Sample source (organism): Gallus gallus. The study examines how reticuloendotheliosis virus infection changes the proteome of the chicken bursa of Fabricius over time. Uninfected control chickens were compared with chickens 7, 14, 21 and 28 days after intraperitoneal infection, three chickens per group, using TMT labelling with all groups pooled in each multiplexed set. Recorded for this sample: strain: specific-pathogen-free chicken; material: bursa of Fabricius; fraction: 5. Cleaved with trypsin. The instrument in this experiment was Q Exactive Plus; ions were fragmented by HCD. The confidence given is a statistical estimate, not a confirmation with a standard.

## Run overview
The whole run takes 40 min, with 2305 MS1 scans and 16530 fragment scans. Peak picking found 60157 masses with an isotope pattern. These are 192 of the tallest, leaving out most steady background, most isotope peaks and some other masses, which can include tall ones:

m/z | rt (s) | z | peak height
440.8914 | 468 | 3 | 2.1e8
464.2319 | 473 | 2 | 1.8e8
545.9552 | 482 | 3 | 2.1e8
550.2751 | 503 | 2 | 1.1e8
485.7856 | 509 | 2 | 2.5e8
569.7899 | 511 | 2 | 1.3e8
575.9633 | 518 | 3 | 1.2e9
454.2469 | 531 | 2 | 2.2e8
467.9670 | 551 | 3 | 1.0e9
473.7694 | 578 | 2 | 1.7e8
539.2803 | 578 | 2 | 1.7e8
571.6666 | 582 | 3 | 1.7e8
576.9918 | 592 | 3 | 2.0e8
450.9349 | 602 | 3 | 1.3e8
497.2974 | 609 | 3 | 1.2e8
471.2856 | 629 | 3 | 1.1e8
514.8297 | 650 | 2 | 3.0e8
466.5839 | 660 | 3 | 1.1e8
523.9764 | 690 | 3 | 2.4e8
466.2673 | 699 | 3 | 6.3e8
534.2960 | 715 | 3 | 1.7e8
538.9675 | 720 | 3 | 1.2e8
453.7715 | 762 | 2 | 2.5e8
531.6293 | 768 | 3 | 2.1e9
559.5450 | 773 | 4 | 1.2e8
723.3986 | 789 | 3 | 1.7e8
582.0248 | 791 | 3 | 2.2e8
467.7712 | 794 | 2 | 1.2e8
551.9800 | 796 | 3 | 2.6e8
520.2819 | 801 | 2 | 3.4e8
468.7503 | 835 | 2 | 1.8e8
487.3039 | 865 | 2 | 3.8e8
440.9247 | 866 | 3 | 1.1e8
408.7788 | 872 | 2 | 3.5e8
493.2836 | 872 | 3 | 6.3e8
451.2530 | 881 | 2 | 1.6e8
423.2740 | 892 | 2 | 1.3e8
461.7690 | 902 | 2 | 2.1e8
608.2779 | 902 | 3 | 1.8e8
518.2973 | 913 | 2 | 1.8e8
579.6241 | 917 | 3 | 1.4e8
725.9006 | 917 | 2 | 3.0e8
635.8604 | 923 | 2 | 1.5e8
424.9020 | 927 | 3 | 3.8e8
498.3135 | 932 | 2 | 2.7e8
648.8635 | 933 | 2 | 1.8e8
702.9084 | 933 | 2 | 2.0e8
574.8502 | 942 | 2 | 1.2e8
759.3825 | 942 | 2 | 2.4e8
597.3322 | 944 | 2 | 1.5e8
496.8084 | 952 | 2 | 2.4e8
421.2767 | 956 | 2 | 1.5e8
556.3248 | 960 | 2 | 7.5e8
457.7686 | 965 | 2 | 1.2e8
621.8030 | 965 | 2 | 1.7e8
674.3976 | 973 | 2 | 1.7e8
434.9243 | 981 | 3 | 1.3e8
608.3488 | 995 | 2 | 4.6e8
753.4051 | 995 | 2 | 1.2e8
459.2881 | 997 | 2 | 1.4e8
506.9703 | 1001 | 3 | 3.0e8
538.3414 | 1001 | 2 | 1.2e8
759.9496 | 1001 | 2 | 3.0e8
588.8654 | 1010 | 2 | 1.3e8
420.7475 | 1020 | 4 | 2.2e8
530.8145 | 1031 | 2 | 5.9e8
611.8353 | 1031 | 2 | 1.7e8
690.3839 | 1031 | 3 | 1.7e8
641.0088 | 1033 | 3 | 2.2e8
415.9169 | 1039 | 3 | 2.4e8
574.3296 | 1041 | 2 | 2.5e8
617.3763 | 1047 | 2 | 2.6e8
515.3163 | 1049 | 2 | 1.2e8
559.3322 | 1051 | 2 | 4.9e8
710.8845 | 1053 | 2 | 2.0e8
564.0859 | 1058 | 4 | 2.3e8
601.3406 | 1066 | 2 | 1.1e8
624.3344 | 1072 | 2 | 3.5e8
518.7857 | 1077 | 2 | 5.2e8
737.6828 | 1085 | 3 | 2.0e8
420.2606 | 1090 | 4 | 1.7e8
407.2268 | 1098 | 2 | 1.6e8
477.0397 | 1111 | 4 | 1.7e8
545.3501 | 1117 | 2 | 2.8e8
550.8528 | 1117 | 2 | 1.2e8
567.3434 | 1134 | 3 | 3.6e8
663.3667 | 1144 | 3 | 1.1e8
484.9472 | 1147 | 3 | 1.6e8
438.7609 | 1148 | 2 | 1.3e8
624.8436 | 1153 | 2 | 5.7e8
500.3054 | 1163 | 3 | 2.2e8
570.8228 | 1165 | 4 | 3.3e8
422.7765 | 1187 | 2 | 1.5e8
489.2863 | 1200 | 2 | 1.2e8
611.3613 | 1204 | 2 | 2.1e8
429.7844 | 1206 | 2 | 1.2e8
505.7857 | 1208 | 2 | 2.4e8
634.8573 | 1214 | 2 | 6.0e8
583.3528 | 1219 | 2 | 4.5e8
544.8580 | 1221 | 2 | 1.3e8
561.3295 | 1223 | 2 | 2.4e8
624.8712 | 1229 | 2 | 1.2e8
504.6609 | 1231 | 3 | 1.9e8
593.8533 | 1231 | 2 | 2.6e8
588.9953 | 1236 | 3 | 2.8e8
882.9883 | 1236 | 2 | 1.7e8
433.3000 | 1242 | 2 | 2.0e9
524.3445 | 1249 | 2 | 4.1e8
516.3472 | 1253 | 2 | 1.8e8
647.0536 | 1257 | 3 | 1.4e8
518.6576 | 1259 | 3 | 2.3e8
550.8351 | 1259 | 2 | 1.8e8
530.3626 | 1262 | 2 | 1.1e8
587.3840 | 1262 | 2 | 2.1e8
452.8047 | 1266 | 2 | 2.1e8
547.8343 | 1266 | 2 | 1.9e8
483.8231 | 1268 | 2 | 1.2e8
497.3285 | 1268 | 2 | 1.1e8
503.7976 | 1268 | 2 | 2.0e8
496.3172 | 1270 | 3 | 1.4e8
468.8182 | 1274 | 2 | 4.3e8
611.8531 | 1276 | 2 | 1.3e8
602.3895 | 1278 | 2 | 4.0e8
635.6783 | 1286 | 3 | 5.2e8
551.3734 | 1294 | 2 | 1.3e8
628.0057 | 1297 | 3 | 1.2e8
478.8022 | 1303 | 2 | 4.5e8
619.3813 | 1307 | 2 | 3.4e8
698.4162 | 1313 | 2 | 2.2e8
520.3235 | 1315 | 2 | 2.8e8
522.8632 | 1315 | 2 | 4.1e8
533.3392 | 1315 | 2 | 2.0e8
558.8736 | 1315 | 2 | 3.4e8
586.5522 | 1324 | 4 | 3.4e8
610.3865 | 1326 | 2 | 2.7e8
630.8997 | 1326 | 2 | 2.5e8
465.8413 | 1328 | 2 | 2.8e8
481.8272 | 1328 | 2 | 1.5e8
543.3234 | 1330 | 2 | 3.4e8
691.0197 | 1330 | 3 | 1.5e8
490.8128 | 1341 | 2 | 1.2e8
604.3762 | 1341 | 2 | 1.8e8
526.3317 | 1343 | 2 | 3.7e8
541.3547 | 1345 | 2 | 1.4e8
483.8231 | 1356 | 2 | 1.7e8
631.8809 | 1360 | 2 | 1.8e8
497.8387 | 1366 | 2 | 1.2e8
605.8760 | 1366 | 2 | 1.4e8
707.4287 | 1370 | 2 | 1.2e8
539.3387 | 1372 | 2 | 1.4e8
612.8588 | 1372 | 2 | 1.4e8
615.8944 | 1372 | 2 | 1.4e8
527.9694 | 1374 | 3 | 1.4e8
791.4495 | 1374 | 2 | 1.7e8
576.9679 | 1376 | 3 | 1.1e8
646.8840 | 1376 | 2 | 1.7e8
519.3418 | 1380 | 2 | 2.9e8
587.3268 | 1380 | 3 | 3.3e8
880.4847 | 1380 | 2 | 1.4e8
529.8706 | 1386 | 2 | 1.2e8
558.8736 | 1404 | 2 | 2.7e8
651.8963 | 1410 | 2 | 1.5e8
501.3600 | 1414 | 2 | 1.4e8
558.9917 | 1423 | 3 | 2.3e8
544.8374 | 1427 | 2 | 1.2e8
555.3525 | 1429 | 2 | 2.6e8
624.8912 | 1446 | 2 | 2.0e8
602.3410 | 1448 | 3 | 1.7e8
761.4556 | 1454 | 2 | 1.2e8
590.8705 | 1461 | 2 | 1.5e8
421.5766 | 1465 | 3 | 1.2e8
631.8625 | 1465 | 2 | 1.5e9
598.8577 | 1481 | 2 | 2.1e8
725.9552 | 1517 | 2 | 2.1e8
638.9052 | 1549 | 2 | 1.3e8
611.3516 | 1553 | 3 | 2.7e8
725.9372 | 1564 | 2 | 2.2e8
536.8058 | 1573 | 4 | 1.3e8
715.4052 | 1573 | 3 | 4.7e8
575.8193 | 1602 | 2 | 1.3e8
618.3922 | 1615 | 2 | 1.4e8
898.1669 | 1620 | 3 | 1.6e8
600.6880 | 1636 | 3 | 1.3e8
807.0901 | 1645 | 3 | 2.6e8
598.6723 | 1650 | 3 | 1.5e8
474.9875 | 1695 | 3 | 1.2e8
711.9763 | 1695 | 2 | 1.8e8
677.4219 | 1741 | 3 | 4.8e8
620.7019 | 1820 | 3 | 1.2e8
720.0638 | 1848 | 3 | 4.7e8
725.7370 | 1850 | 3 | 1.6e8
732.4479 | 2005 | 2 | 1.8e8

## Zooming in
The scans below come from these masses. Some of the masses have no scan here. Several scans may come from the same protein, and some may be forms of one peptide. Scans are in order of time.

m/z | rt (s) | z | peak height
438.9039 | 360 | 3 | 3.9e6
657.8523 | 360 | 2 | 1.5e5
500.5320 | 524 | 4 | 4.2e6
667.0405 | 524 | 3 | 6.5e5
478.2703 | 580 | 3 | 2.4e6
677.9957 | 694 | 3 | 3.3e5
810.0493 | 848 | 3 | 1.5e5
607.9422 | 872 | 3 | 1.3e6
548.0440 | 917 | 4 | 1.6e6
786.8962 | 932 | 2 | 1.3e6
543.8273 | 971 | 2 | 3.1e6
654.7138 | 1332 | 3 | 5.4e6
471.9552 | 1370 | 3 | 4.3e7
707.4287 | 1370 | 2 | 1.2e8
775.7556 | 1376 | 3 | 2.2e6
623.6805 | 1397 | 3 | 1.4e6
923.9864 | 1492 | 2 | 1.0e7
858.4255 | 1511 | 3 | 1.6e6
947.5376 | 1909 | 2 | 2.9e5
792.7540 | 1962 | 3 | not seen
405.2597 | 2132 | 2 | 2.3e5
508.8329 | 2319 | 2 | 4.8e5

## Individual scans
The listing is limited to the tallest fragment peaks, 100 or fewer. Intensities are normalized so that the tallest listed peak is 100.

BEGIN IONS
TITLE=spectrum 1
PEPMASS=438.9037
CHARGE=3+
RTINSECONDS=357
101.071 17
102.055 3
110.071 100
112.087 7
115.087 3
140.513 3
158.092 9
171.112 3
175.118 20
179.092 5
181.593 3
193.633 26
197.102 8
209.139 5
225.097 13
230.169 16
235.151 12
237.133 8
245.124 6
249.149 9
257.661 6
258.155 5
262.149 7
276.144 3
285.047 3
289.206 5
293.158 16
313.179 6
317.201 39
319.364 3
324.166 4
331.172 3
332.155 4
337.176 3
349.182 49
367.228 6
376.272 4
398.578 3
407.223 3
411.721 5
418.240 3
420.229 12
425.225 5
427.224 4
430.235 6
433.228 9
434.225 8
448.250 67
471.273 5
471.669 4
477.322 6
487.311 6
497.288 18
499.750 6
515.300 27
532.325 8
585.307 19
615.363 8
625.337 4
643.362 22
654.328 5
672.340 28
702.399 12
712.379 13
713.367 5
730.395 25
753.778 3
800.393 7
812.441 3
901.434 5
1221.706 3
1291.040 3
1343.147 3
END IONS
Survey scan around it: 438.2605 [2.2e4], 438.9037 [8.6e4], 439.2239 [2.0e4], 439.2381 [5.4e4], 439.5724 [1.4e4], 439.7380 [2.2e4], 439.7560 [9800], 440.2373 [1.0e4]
Fragment assignments: [(175.118, "y1"), (262.149, "y2"), (349.182, "y3"), (448.250, "y4"), (585.307, "y5"), (293.158, "y5^2"), (672.340, "y6"), (800.393, "y7"), (901.434, "y8"), (499.750, "y9^2"), (317.201, "b1"), (515.300, "b3"), (643.362, "b4"), (730.395, "b5"), (434.225, "b6^2"), (158.092, "y1-NH3"), (245.124, "y2-NH3"), (331.172, "y3-H2O"), (332.155, "y3-NH3"), (430.235, "y4-H2O"), (654.328, "y6-H2O"), (497.288, "b3-H2O"), (712.379, "b5-H2O"), (713.367, "b5-NH3"), (425.225, "b6-H2O^2"), (289.206, "a1"), (487.311, "a3"), (615.363, "a4"), (702.399, "a5"), (433.228, "precursor-NH3^3"), (197.102, "int. SH-CO"), (209.139, "int. HV-CO"), (225.097, "int. SH"), (237.133, "int. HV"), (324.166, "int. SHV"), (101.071, "immonium Q"), (110.071, "immonium H"), (112.087, "immonium R-NH3"), (230.169, "tag ion")]
Leading candidate: [TMT6plex]-SPTQSHVSSR
Estimated confidence: almost certain
Alternative assignments: none found

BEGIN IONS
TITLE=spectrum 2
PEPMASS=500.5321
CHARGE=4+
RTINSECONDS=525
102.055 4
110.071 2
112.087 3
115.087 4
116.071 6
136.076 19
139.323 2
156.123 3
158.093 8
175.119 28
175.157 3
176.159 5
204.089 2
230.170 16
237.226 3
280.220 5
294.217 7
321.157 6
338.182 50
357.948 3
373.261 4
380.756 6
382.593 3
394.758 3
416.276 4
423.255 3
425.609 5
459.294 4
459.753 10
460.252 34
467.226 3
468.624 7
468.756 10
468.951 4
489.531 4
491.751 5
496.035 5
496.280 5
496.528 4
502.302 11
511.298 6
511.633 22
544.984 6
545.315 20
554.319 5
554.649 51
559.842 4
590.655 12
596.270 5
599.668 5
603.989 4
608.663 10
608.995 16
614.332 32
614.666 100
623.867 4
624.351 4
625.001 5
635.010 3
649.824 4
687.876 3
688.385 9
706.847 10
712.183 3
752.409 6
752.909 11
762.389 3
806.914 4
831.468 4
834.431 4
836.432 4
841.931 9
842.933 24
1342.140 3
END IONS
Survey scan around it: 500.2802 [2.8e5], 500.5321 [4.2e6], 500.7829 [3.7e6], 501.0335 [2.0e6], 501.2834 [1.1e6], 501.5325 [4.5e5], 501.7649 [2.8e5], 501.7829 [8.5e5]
Fragment assignments: [(175.119, "y1"), (338.182, "y2"), (467.226, "y3"), (596.270, "y4"), (649.824, "y8^2"), (706.847, "y9^2"), (294.217, "b1^2"), (394.758, "b3^2"), (382.593, "b4^3"), (425.609, "b5^3"), (468.624, "b6^3"), (511.633, "b7^3"), (831.468, "b8^2"), (554.649, "b8^3"), (608.995, "b9^3"), (158.093, "y1-NH3"), (321.157, "y2-NH3"), (496.035, "precursor-H2O^4"), (496.280, "precursor-NH3^4"), (688.385, "int. NSK[TMT6plex]E"), (102.055, "immonium E"), (112.087, "immonium R-NH3"), (136.076, "immonium Y"), (230.170, "tag ion"), (496.528, "precursor-NH3^4 isotope")]
Leading candidate: [TMT6plex]-K[TMT6plex]NSK[TMT6plex]EEEEYR
Estimated confidence: almost certain
Alternative assignments: none found

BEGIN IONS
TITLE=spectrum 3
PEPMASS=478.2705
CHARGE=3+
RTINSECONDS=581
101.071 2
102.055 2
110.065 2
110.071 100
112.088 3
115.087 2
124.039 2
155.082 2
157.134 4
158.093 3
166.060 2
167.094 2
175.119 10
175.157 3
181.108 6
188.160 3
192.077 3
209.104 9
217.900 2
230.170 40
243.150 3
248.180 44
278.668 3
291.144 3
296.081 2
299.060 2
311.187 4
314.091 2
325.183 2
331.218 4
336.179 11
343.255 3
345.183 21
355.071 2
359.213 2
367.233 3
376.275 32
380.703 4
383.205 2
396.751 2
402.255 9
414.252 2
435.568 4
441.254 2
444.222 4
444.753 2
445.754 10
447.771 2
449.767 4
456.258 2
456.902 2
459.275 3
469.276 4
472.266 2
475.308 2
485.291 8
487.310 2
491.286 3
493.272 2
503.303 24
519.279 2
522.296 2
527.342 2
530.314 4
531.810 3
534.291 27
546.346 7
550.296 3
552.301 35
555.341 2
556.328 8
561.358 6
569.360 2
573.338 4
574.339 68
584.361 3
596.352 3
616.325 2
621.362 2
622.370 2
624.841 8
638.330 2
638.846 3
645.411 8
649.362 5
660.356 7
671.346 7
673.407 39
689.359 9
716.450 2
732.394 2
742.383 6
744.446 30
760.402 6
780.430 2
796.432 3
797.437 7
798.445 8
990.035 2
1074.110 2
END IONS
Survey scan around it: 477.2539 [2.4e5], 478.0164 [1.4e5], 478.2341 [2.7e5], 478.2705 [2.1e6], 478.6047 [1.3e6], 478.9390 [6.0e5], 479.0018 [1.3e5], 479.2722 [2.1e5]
Fragment assignments: [(376.275, "y1"), (689.359, "y3"), (345.183, "y3^2"), (760.402, "y4"), (380.703, "y4^2"), (331.218, "b1"), (402.255, "b2"), (503.303, "b3"), (574.339, "b4"), (673.407, "b5"), (744.446, "b6"), (519.279, "y2-NH3"), (671.346, "y3-H2O"), (742.383, "y4-H2O"), (485.291, "b3-H2O"), (556.328, "b4-H2O"), (475.308, "a3"), (546.346, "a4"), (645.411, "a5"), (716.450, "a6"), (472.266, "precursor-H2O^3"), (314.091, "int. H[Oxidation]C[Carbamidomethyl]"), (110.071, "immonium H"), (230.170, "tag ion")]
Leading candidate: [TMT6plex]-TATAVAH[Oxidation]C[Carbamidomethyl]K[TMT6plex]
Estimated confidence: highly likely
Alternative assignments: none found

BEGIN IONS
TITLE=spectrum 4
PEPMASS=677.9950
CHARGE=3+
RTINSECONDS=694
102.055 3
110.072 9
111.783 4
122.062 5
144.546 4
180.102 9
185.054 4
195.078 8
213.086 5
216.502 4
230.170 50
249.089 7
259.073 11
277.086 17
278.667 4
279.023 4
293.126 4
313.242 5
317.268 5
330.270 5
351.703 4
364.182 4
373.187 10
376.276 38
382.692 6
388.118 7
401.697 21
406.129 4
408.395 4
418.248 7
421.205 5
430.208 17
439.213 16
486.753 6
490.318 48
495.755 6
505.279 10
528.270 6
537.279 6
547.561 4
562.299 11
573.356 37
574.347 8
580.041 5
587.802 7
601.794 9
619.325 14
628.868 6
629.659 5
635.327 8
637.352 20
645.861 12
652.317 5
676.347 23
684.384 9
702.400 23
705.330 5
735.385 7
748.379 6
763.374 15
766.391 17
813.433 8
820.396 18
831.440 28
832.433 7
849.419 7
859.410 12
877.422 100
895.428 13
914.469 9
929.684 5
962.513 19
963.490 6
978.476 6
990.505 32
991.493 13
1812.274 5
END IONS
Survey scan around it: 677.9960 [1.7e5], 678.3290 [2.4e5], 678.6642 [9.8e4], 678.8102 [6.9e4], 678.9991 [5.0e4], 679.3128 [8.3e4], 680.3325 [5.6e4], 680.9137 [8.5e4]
Fragment assignments: [(376.276, "y1"), (490.318, "y2"), (637.352, "y3"), (766.391, "y4"), (895.428, "y5"), (418.248, "b2"), (505.279, "b3"), (562.299, "b4"), (619.325, "b5"), (676.347, "b6"), (763.374, "b7"), (820.396, "b8"), (877.422, "b9"), (990.505, "b10"), (573.356, "y3-CH4SO"), (702.400, "y4-CH4SO"), (748.379, "y4-H2O"), (831.440, "y5-CH4SO"), (439.213, "y5-H2O^2"), (978.476, "y6-CH4SO"), (859.410, "b9-H2O"), (735.385, "a7"), (849.419, "a9"), (962.513, "a10"), (249.089, "int. M[Oxidation]E-CO"), (259.073, "int. M[Oxidation]E-H2O"), (277.086, "int. M[Oxidation]E"), (388.118, "int. M[Oxidation]EE-H2O"), (406.129, "int. M[Oxidation]EE"), (102.055, "immonium E"), (230.170, "tag ion")]
Leading candidate: [TMT6plex]-TSSGGGSGGLM[Oxidation]EEM[Oxidation]NK[TMT6plex]
Estimated confidence: almost certain
Alternative assignments: none found

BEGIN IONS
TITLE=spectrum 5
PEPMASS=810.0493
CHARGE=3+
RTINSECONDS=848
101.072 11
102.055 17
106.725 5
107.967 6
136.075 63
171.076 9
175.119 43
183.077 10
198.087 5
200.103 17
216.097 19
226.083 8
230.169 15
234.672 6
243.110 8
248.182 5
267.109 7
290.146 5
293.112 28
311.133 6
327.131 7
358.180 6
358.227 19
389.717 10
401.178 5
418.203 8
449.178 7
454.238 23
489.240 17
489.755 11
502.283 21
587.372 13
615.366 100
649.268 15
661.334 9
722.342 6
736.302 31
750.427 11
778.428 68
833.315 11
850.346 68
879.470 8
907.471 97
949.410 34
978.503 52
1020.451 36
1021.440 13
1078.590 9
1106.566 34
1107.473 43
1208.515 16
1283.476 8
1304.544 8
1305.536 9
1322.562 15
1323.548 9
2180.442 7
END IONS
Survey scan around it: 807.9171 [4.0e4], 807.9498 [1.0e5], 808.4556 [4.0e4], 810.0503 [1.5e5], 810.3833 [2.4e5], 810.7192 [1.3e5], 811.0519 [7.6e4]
Fragment assignments: [(175.119, "y1"), (290.146, "y2"), (418.203, "y3"), (489.240, "y4"), (649.268, "y5"), (736.302, "y6"), (850.346, "y7"), (949.410, "y8"), (1020.451, "y9"), (1107.473, "y10"), (1322.562, "y12"), (358.227, "b1"), (502.283, "b3"), (615.366, "b4"), (778.428, "b5"), (907.471, "b6"), (978.503, "b7"), (1106.566, "b8"), (401.178, "y3-NH3"), (833.315, "y7-NH3"), (1305.536, "y12-NH3"), (587.372, "a4"), (879.470, "a6"), (198.087, "int. NT-H2O"), (200.103, "int. AQ"), (216.097, "int. NT"), (243.110, "int. QN"), (293.112, "int. YE"), (101.072, "immonium Q"), (102.055, "immonium E"), (136.075, "immonium Y"), (230.169, "tag ion")]
Leading candidate: [TMT6plex]-QSGLYEAQNTSAVNSC[Carbamidomethyl]AQDR
Estimated confidence: almost certain
Alternative assignments: none found

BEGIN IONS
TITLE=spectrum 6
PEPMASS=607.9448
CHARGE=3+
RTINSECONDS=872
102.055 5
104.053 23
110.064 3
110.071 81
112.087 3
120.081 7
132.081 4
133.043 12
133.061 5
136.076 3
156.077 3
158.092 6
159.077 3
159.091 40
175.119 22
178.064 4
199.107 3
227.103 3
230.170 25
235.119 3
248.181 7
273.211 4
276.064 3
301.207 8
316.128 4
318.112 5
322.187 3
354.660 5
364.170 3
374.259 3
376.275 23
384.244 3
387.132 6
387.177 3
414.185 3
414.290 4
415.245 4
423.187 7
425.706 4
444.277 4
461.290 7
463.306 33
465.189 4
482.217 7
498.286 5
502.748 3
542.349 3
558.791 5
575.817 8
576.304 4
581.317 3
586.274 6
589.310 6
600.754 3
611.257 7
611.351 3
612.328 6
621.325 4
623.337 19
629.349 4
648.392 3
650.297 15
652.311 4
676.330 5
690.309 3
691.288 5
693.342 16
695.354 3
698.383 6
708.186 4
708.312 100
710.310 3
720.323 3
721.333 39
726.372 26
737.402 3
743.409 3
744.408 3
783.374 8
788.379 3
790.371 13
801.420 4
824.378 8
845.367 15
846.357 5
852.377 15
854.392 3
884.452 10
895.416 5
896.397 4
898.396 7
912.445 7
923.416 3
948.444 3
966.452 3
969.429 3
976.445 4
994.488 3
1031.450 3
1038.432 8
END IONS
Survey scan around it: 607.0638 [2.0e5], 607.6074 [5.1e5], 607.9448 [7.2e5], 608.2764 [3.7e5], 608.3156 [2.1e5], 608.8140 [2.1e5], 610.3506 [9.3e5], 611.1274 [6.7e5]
Fragment assignments: [(175.119, "y1"), (322.187, "y2"), (482.217, "y3"), (611.257, "y4"), (708.312, "y5"), (354.660, "y5^2"), (845.367, "y6"), (423.187, "y6^2"), (1031.450, "y7"), (301.207, "b1"), (676.330, "b4"), (790.371, "b5"), (976.445, "b6"), (158.092, "y1-NH3"), (465.189, "y3-NH3"), (690.309, "y5-H2O"), (691.288, "y5-NH3"), (414.185, "y6-H2O^2"), (384.244, "b2-CH4SO"), (498.286, "b3-CH4SO"), (612.328, "b4-CH4SO"), (726.372, "b5-CH4SO"), (912.445, "b6-CH4SO"), (273.211, "a1"), (586.274, "precursor-CH4SO^3"), (199.107, "int. PE-CO"), (227.103, "int. PE"), (235.119, "int. HP"), (387.132, "int. PEC[Carbamidomethyl]"), (102.055, "immonium E"), (104.053, "immonium M"), (110.071, "immonium H"), (112.087, "immonium R-NH3"), (120.081, "immonium F"), (133.043, "immonium C(cam)"), (159.091, "immonium W"), (230.170, "tag ion")]
Leading candidate: [TMT6plex]-AM[Oxidation]NNNWHPEC[Carbamidomethyl]FR picked at isotope +1
Estimated confidence: almost certain
Alternative assignments: none found

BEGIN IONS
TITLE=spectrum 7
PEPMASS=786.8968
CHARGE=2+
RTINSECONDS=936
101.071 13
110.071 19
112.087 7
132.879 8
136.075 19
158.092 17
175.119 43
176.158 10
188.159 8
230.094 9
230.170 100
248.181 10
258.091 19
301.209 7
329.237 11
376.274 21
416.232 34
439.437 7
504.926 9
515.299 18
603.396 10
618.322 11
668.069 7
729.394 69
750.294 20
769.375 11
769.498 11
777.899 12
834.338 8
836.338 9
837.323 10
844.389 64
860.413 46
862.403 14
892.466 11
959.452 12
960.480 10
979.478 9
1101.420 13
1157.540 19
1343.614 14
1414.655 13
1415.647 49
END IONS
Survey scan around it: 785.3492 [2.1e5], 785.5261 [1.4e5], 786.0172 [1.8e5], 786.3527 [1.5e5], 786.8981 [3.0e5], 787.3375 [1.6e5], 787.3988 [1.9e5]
Fragment assignments: [(175.119, "y1"), (844.389, "y6"), (1157.540, "y9"), (416.232, "b2"), (515.299, "b3"), (729.394, "b5"), (892.466, "b6"), (979.478, "b7"), (158.092, "y1-NH3"), (777.899, "precursor-H2O^2"), (101.071, "immonium Q"), (112.087, "immonium R-NH3"), (136.075, "immonium Y"), (230.170, "tag ion")]
Leading candidate: [TMT6plex]-GEVVDYSQQYR
Estimated confidence: almost certain
Alternative assignments: none found

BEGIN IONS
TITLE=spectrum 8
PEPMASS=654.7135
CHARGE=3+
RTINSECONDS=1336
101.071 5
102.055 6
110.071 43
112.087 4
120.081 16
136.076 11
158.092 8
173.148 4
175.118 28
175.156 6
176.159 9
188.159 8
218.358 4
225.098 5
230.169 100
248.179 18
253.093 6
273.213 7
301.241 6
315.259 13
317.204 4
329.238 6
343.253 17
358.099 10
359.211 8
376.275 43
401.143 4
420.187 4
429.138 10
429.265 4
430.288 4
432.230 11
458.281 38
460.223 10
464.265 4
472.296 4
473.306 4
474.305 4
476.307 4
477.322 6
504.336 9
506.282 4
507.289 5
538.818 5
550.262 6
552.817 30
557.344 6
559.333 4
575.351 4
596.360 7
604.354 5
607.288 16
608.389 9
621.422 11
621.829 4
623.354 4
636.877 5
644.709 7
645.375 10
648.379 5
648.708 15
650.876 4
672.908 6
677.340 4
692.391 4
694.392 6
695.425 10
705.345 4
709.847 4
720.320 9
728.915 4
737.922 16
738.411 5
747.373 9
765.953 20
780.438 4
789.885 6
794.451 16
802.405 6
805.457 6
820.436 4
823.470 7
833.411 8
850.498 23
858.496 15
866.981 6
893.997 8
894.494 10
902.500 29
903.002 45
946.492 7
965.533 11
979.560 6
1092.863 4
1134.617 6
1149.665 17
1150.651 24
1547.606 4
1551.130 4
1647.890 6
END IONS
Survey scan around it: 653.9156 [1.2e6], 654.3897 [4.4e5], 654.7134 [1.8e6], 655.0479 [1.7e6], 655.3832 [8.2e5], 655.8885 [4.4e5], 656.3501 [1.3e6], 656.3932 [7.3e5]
Fragment assignments: [(175.118, "y1"), (575.351, "y5"), (858.496, "y8"), (608.389, "y9^2"), (672.908, "y10^2"), (765.953, "y12^2"), (823.470, "y13^2"), (317.204, "b1"), (432.230, "b2"), (747.373, "b5"), (552.817, "b6^2"), (650.876, "b8^2"), (694.392, "b9^2"), (737.922, "b10^2"), (794.451, "b11^2"), (894.494, "b13^2"), (158.092, "y1-NH3"), (557.344, "y5-H2O"), (728.915, "b10-H2O^2"), (648.708, "precursor-H2O^3"), (102.055, "immonium E"), (112.087, "immonium R-NH3"), (230.169, "tag ion")]
Leading candidate: [TMT6plex]-SN[Deamidated]SVEK[TMT6plex]PVSSLLSR
Estimated confidence: almost certain
Alternative assignments: none found

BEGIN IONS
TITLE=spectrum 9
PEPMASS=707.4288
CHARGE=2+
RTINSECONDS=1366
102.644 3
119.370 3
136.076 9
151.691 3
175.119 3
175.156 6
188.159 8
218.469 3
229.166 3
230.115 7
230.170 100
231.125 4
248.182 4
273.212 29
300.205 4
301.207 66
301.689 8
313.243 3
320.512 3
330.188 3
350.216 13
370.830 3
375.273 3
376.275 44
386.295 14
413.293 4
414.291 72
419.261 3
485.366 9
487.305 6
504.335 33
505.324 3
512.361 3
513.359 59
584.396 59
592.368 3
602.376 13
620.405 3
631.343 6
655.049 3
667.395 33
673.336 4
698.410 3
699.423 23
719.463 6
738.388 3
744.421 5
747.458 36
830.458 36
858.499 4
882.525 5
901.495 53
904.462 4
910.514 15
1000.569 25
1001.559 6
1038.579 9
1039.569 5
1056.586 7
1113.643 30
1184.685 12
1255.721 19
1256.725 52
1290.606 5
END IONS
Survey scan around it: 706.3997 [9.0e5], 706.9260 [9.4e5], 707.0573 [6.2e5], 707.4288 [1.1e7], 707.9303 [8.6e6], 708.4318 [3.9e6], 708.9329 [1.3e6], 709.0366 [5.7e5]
Fragment assignments: [(376.275, "y1"), (504.335, "y2"), (667.395, "y3"), (830.458, "y4"), (901.495, "y5"), (1000.569, "y6"), (1113.643, "y7"), (301.207, "b1"), (414.291, "b2"), (513.359, "b3"), (584.396, "b4"), (747.458, "b5"), (910.514, "b6"), (1038.579, "b7"), (487.305, "y2-NH3"), (273.212, "a1"), (386.295, "a2"), (485.366, "a3"), (719.463, "a5"), (882.525, "a6"), (136.076, "immonium Y"), (230.170, "tag ion")]
Leading candidate: [TMT6plex]-ALVAYYQK[TMT6plex]
Estimated confidence: almost certain
Alternative assignments: none found

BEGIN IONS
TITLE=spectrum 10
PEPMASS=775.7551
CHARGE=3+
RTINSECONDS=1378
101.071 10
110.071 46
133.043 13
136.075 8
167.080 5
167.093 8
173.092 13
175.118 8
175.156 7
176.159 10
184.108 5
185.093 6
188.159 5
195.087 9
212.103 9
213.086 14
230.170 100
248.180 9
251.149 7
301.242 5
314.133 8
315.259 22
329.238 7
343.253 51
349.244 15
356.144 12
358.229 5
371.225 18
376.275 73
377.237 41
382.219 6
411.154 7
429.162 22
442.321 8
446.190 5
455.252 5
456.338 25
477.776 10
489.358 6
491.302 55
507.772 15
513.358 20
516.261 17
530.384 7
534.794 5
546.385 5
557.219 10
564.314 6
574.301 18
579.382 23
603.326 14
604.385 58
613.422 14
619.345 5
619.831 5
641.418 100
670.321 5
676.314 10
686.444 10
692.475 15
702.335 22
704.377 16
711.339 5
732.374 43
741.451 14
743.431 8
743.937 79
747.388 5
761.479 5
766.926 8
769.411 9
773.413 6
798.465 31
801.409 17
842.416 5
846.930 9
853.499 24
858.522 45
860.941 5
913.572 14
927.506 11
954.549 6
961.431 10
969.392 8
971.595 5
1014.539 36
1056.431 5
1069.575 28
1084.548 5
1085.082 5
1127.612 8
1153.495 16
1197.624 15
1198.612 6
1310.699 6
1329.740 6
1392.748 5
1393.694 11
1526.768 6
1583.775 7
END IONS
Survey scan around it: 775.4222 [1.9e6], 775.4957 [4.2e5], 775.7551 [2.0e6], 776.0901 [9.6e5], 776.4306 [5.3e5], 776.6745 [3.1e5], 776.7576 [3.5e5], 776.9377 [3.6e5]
Fragment assignments: [(376.275, "y1"), (491.302, "y2"), (604.385, "y3"), (741.451, "y4"), (371.225, "y4^2"), (798.465, "y5"), (927.506, "y6"), (1014.539, "y7"), (507.772, "y7^2"), (1127.612, "y8"), (564.314, "y8^2"), (842.416, "y13^2"), (343.253, "b1"), (456.338, "b2"), (513.358, "b3"), (641.418, "b4"), (853.499, "b6"), (954.549, "b7"), (1069.575, "b8"), (1197.624, "b9"), (1310.699, "b10"), (1526.768, "b12"), (860.941, "b14^2"), (455.252, "y6-H2O^2"), (619.345, "y9-H2O^2"), (619.831, "y9-NH3^2"), (315.259, "a1"), (613.422, "a4"), (769.411, "precursor-H2O^3"), (167.093, "int. GH-CO"), (185.093, "int. PD-CO"), (195.087, "int. GH"), (213.086, "int. PD"), (251.149, "int. HL"), (314.133, "int. PDT"), (429.162, "int. PDTD"), (557.219, "int. PDTDQ"), (101.071, "immonium Q"), (110.071, "immonium H"), (230.170, "tag ion")]
Leading candidate: [TMT6plex]-LIGQPDTDQLSEGHLDK[TMT6plex] picked at isotope +1
Estimated confidence: almost certain
Alternative assignments: none found

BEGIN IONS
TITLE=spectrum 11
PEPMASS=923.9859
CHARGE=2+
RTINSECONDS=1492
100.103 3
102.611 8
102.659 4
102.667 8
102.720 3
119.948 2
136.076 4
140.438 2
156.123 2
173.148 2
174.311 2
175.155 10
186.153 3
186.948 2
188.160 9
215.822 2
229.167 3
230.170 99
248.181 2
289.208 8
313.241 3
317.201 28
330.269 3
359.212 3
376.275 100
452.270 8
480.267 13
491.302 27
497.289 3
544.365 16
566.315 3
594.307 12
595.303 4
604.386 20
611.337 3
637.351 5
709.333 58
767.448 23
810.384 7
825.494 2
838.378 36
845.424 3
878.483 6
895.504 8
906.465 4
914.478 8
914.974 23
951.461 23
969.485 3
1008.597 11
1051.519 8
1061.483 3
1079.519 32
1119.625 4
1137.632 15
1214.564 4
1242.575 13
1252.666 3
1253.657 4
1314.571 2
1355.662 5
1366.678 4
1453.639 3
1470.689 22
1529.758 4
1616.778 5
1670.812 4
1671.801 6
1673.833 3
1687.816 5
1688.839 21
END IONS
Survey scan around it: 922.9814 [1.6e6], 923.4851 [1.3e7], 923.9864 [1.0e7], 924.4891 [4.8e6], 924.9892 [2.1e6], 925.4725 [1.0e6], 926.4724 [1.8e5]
Fragment assignments: no assignments
Leading candidate: no reliable match

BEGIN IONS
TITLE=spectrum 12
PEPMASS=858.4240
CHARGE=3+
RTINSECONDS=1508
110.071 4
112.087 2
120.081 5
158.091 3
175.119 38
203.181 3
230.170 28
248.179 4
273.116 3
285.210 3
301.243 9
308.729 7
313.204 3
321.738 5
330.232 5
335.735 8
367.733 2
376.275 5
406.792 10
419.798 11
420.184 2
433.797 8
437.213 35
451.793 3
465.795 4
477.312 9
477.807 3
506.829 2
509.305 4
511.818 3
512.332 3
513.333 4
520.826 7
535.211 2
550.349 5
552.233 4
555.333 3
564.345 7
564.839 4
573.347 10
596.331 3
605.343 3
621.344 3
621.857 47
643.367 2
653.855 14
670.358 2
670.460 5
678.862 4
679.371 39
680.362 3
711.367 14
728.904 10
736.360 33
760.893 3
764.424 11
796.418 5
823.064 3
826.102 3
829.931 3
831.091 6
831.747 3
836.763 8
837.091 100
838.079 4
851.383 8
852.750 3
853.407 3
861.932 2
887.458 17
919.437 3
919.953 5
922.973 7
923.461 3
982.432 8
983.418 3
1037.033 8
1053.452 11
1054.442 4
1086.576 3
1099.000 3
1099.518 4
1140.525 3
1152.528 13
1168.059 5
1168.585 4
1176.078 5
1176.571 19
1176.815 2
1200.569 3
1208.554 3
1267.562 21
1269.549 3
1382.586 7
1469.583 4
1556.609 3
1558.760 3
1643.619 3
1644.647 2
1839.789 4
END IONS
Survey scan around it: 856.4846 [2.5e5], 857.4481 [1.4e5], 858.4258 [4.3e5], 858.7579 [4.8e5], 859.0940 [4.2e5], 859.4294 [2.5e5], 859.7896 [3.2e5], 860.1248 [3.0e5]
Fragment assignments: [(175.119, "y1"), (437.213, "y3"), (552.233, "y4"), (736.360, "y6"), (851.383, "y7"), (982.432, "y8"), (1053.452, "y9"), (1152.528, "y10"), (1267.562, "y11"), (1382.586, "y12"), (1469.583, "y13"), (1839.789, "y17"), (367.733, "b2^2"), (465.795, "b4^2"), (509.305, "b5^2"), (596.331, "b7^2"), (653.855, "b8^2"), (711.367, "b9^2"), (760.893, "b10^2"), (796.418, "b11^2"), (861.932, "b12^2"), (919.437, "b13^2"), (158.091, "y1-NH3"), (273.116, "y2-NH3"), (420.184, "y3-NH3"), (535.211, "y4-NH3"), (670.460, "b2-CH4SO"), (837.091, "precursor-CH4SO^3"), (852.750, "precursor-NH3^3"), (112.087, "immonium R-NH3"), (120.081, "immonium F"), (230.170, "tag ion")]
Leading candidate: [TMT6plex]-M[Oxidation]K[TMT6plex]PVSSSN[Deamidated]DVAMDALDFDR
Estimated confidence: almost certain
Alternative assignments: none found

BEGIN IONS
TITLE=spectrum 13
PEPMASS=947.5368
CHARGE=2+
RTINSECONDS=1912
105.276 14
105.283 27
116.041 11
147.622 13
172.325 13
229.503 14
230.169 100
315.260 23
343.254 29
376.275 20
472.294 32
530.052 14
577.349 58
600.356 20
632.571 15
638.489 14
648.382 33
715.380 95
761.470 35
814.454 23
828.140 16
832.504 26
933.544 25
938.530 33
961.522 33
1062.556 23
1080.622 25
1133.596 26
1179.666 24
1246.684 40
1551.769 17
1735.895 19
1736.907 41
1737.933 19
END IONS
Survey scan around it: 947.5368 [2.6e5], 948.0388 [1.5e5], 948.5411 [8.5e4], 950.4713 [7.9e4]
Fragment assignments: [(376.275, "y1"), (577.349, "y4"), (648.382, "y5"), (761.470, "y6"), (832.504, "y7"), (933.544, "y8"), (1080.622, "y9"), (343.254, "b1"), (472.294, "b2"), (600.356, "b3"), (715.380, "b4"), (814.454, "b5"), (961.522, "b6"), (1062.556, "b7"), (1133.596, "b8"), (1246.684, "b9"), (315.260, "a1"), (938.530, "precursor-H2O^2"), (230.169, "tag ion")]
Leading candidate: [TMT6plex]-LEQDVFTALAGSGK[TMT6plex]
Estimated confidence: almost certain
Alternative assignments: none found

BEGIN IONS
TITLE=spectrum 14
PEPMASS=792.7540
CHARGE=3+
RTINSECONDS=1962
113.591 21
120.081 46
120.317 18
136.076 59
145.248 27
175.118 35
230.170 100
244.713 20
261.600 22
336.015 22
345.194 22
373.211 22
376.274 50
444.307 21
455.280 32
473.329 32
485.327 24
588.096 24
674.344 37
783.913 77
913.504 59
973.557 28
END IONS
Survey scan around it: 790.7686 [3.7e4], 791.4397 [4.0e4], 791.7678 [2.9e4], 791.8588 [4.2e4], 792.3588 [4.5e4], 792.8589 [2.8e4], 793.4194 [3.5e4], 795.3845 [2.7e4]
Fragment assignments: no assignments
Leading candidate: none found

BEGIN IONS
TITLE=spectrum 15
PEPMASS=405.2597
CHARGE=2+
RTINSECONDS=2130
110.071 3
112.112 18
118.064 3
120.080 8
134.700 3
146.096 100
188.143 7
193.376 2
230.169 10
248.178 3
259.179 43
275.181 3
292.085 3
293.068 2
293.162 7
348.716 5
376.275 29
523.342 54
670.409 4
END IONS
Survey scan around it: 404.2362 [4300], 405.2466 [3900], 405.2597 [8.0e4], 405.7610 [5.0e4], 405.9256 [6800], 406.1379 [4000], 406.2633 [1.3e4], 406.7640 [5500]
Fragment assignments: no assignments
Leading candidate: unknown

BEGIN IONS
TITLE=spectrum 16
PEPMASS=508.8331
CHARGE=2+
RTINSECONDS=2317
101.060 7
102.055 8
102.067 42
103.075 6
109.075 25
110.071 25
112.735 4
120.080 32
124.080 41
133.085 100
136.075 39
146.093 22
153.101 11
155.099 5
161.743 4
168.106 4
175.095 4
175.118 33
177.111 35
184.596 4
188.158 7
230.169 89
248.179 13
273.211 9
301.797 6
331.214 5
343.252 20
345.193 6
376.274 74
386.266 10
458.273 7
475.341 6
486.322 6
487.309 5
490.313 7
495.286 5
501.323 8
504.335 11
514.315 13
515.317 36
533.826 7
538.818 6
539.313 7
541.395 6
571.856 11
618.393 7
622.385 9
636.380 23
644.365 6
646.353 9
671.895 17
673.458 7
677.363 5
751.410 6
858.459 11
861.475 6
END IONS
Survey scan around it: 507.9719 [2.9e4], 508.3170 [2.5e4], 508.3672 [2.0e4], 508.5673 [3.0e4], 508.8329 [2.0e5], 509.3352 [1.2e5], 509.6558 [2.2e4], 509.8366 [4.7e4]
Fragment assignments: no assignments
Leading candidate: not identified

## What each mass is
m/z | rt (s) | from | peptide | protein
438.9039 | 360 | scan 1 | [TMT6plex]-SPTQSHVSSR | EVL
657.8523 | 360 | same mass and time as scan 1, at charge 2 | [TMT6plex]-SPTQSHVSSR | EVL
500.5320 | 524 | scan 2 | [TMT6plex]-K[TMT6plex]NSK[TMT6plex]EEEEYR | FNBP1
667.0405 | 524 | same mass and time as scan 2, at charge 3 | [TMT6plex]-K[TMT6plex]NSK[TMT6plex]EEEEYR | FNBP1
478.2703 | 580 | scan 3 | [TMT6plex]-TATAVAH[Oxidation]C[Carbamidomethyl]K[TMT6plex] | RPS16
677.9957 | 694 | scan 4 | [TMT6plex]-TSSGGGSGGLM[Oxidation]EEM[Oxidation]NK[TMT6plex] | EVL
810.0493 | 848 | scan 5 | [TMT6plex]-QSGLYEAQNTSAVNSC[Carbamidomethyl]AQDR | FNBP1
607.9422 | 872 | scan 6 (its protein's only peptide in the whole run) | [TMT6plex]-AM[Oxidation]NNNWHPEC[Carbamidomethyl]FR picked at isotope +1 | LIMS2 (rests on one peptide)
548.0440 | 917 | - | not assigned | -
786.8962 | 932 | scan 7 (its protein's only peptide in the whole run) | [TMT6plex]-GEVVDYSQQYR | KAT6A (rests on one peptide)
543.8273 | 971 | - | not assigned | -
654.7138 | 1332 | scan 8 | [TMT6plex]-SN[Deamidated]SVEK[TMT6plex]PVSSLLSR | EVL
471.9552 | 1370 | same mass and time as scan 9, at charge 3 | [TMT6plex]-ALVAYYQK[TMT6plex] | RPS16
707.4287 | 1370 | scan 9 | [TMT6plex]-ALVAYYQK[TMT6plex] | RPS16
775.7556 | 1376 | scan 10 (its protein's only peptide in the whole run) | [TMT6plex]-LIGQPDTDQLSEGHLDK[TMT6plex] picked at isotope +1 | PARP9 (rests on one peptide)
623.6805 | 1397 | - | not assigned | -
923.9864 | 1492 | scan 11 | not assigned | -
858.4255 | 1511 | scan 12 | [TMT6plex]-M[Oxidation]K[TMT6plex]PVSSSN[Deamidated]DVAMDALDFDR | EVL
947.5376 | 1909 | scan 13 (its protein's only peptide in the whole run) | [TMT6plex]-LEQDVFTALAGSGK[TMT6plex] | GMPPA (rests on one peptide)
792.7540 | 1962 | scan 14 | not assigned | -
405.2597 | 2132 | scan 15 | not assigned | -
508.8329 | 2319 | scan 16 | not assigned | -

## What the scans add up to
- Scans 1, 4, 8 and 12: 4 peptides of Ena/VASP-like protein (EVL, A0A8V0Z381). These scans cover residues 259-274, 331-344 and 356-384 of its 433 residues.
- Scans 2 and 5: 2 peptides of Formin binding protein 1 (FNBP1, A0A8V1A961). These scans cover residues 57-66 and 527-546 of its 648 residues.
- Scans 3 and 9: 2 peptides of Small ribosomal subunit protein uS9 (RPS16, R4GGJ0). These scans cover residues 18-26 and 91-98 of its 146 residues.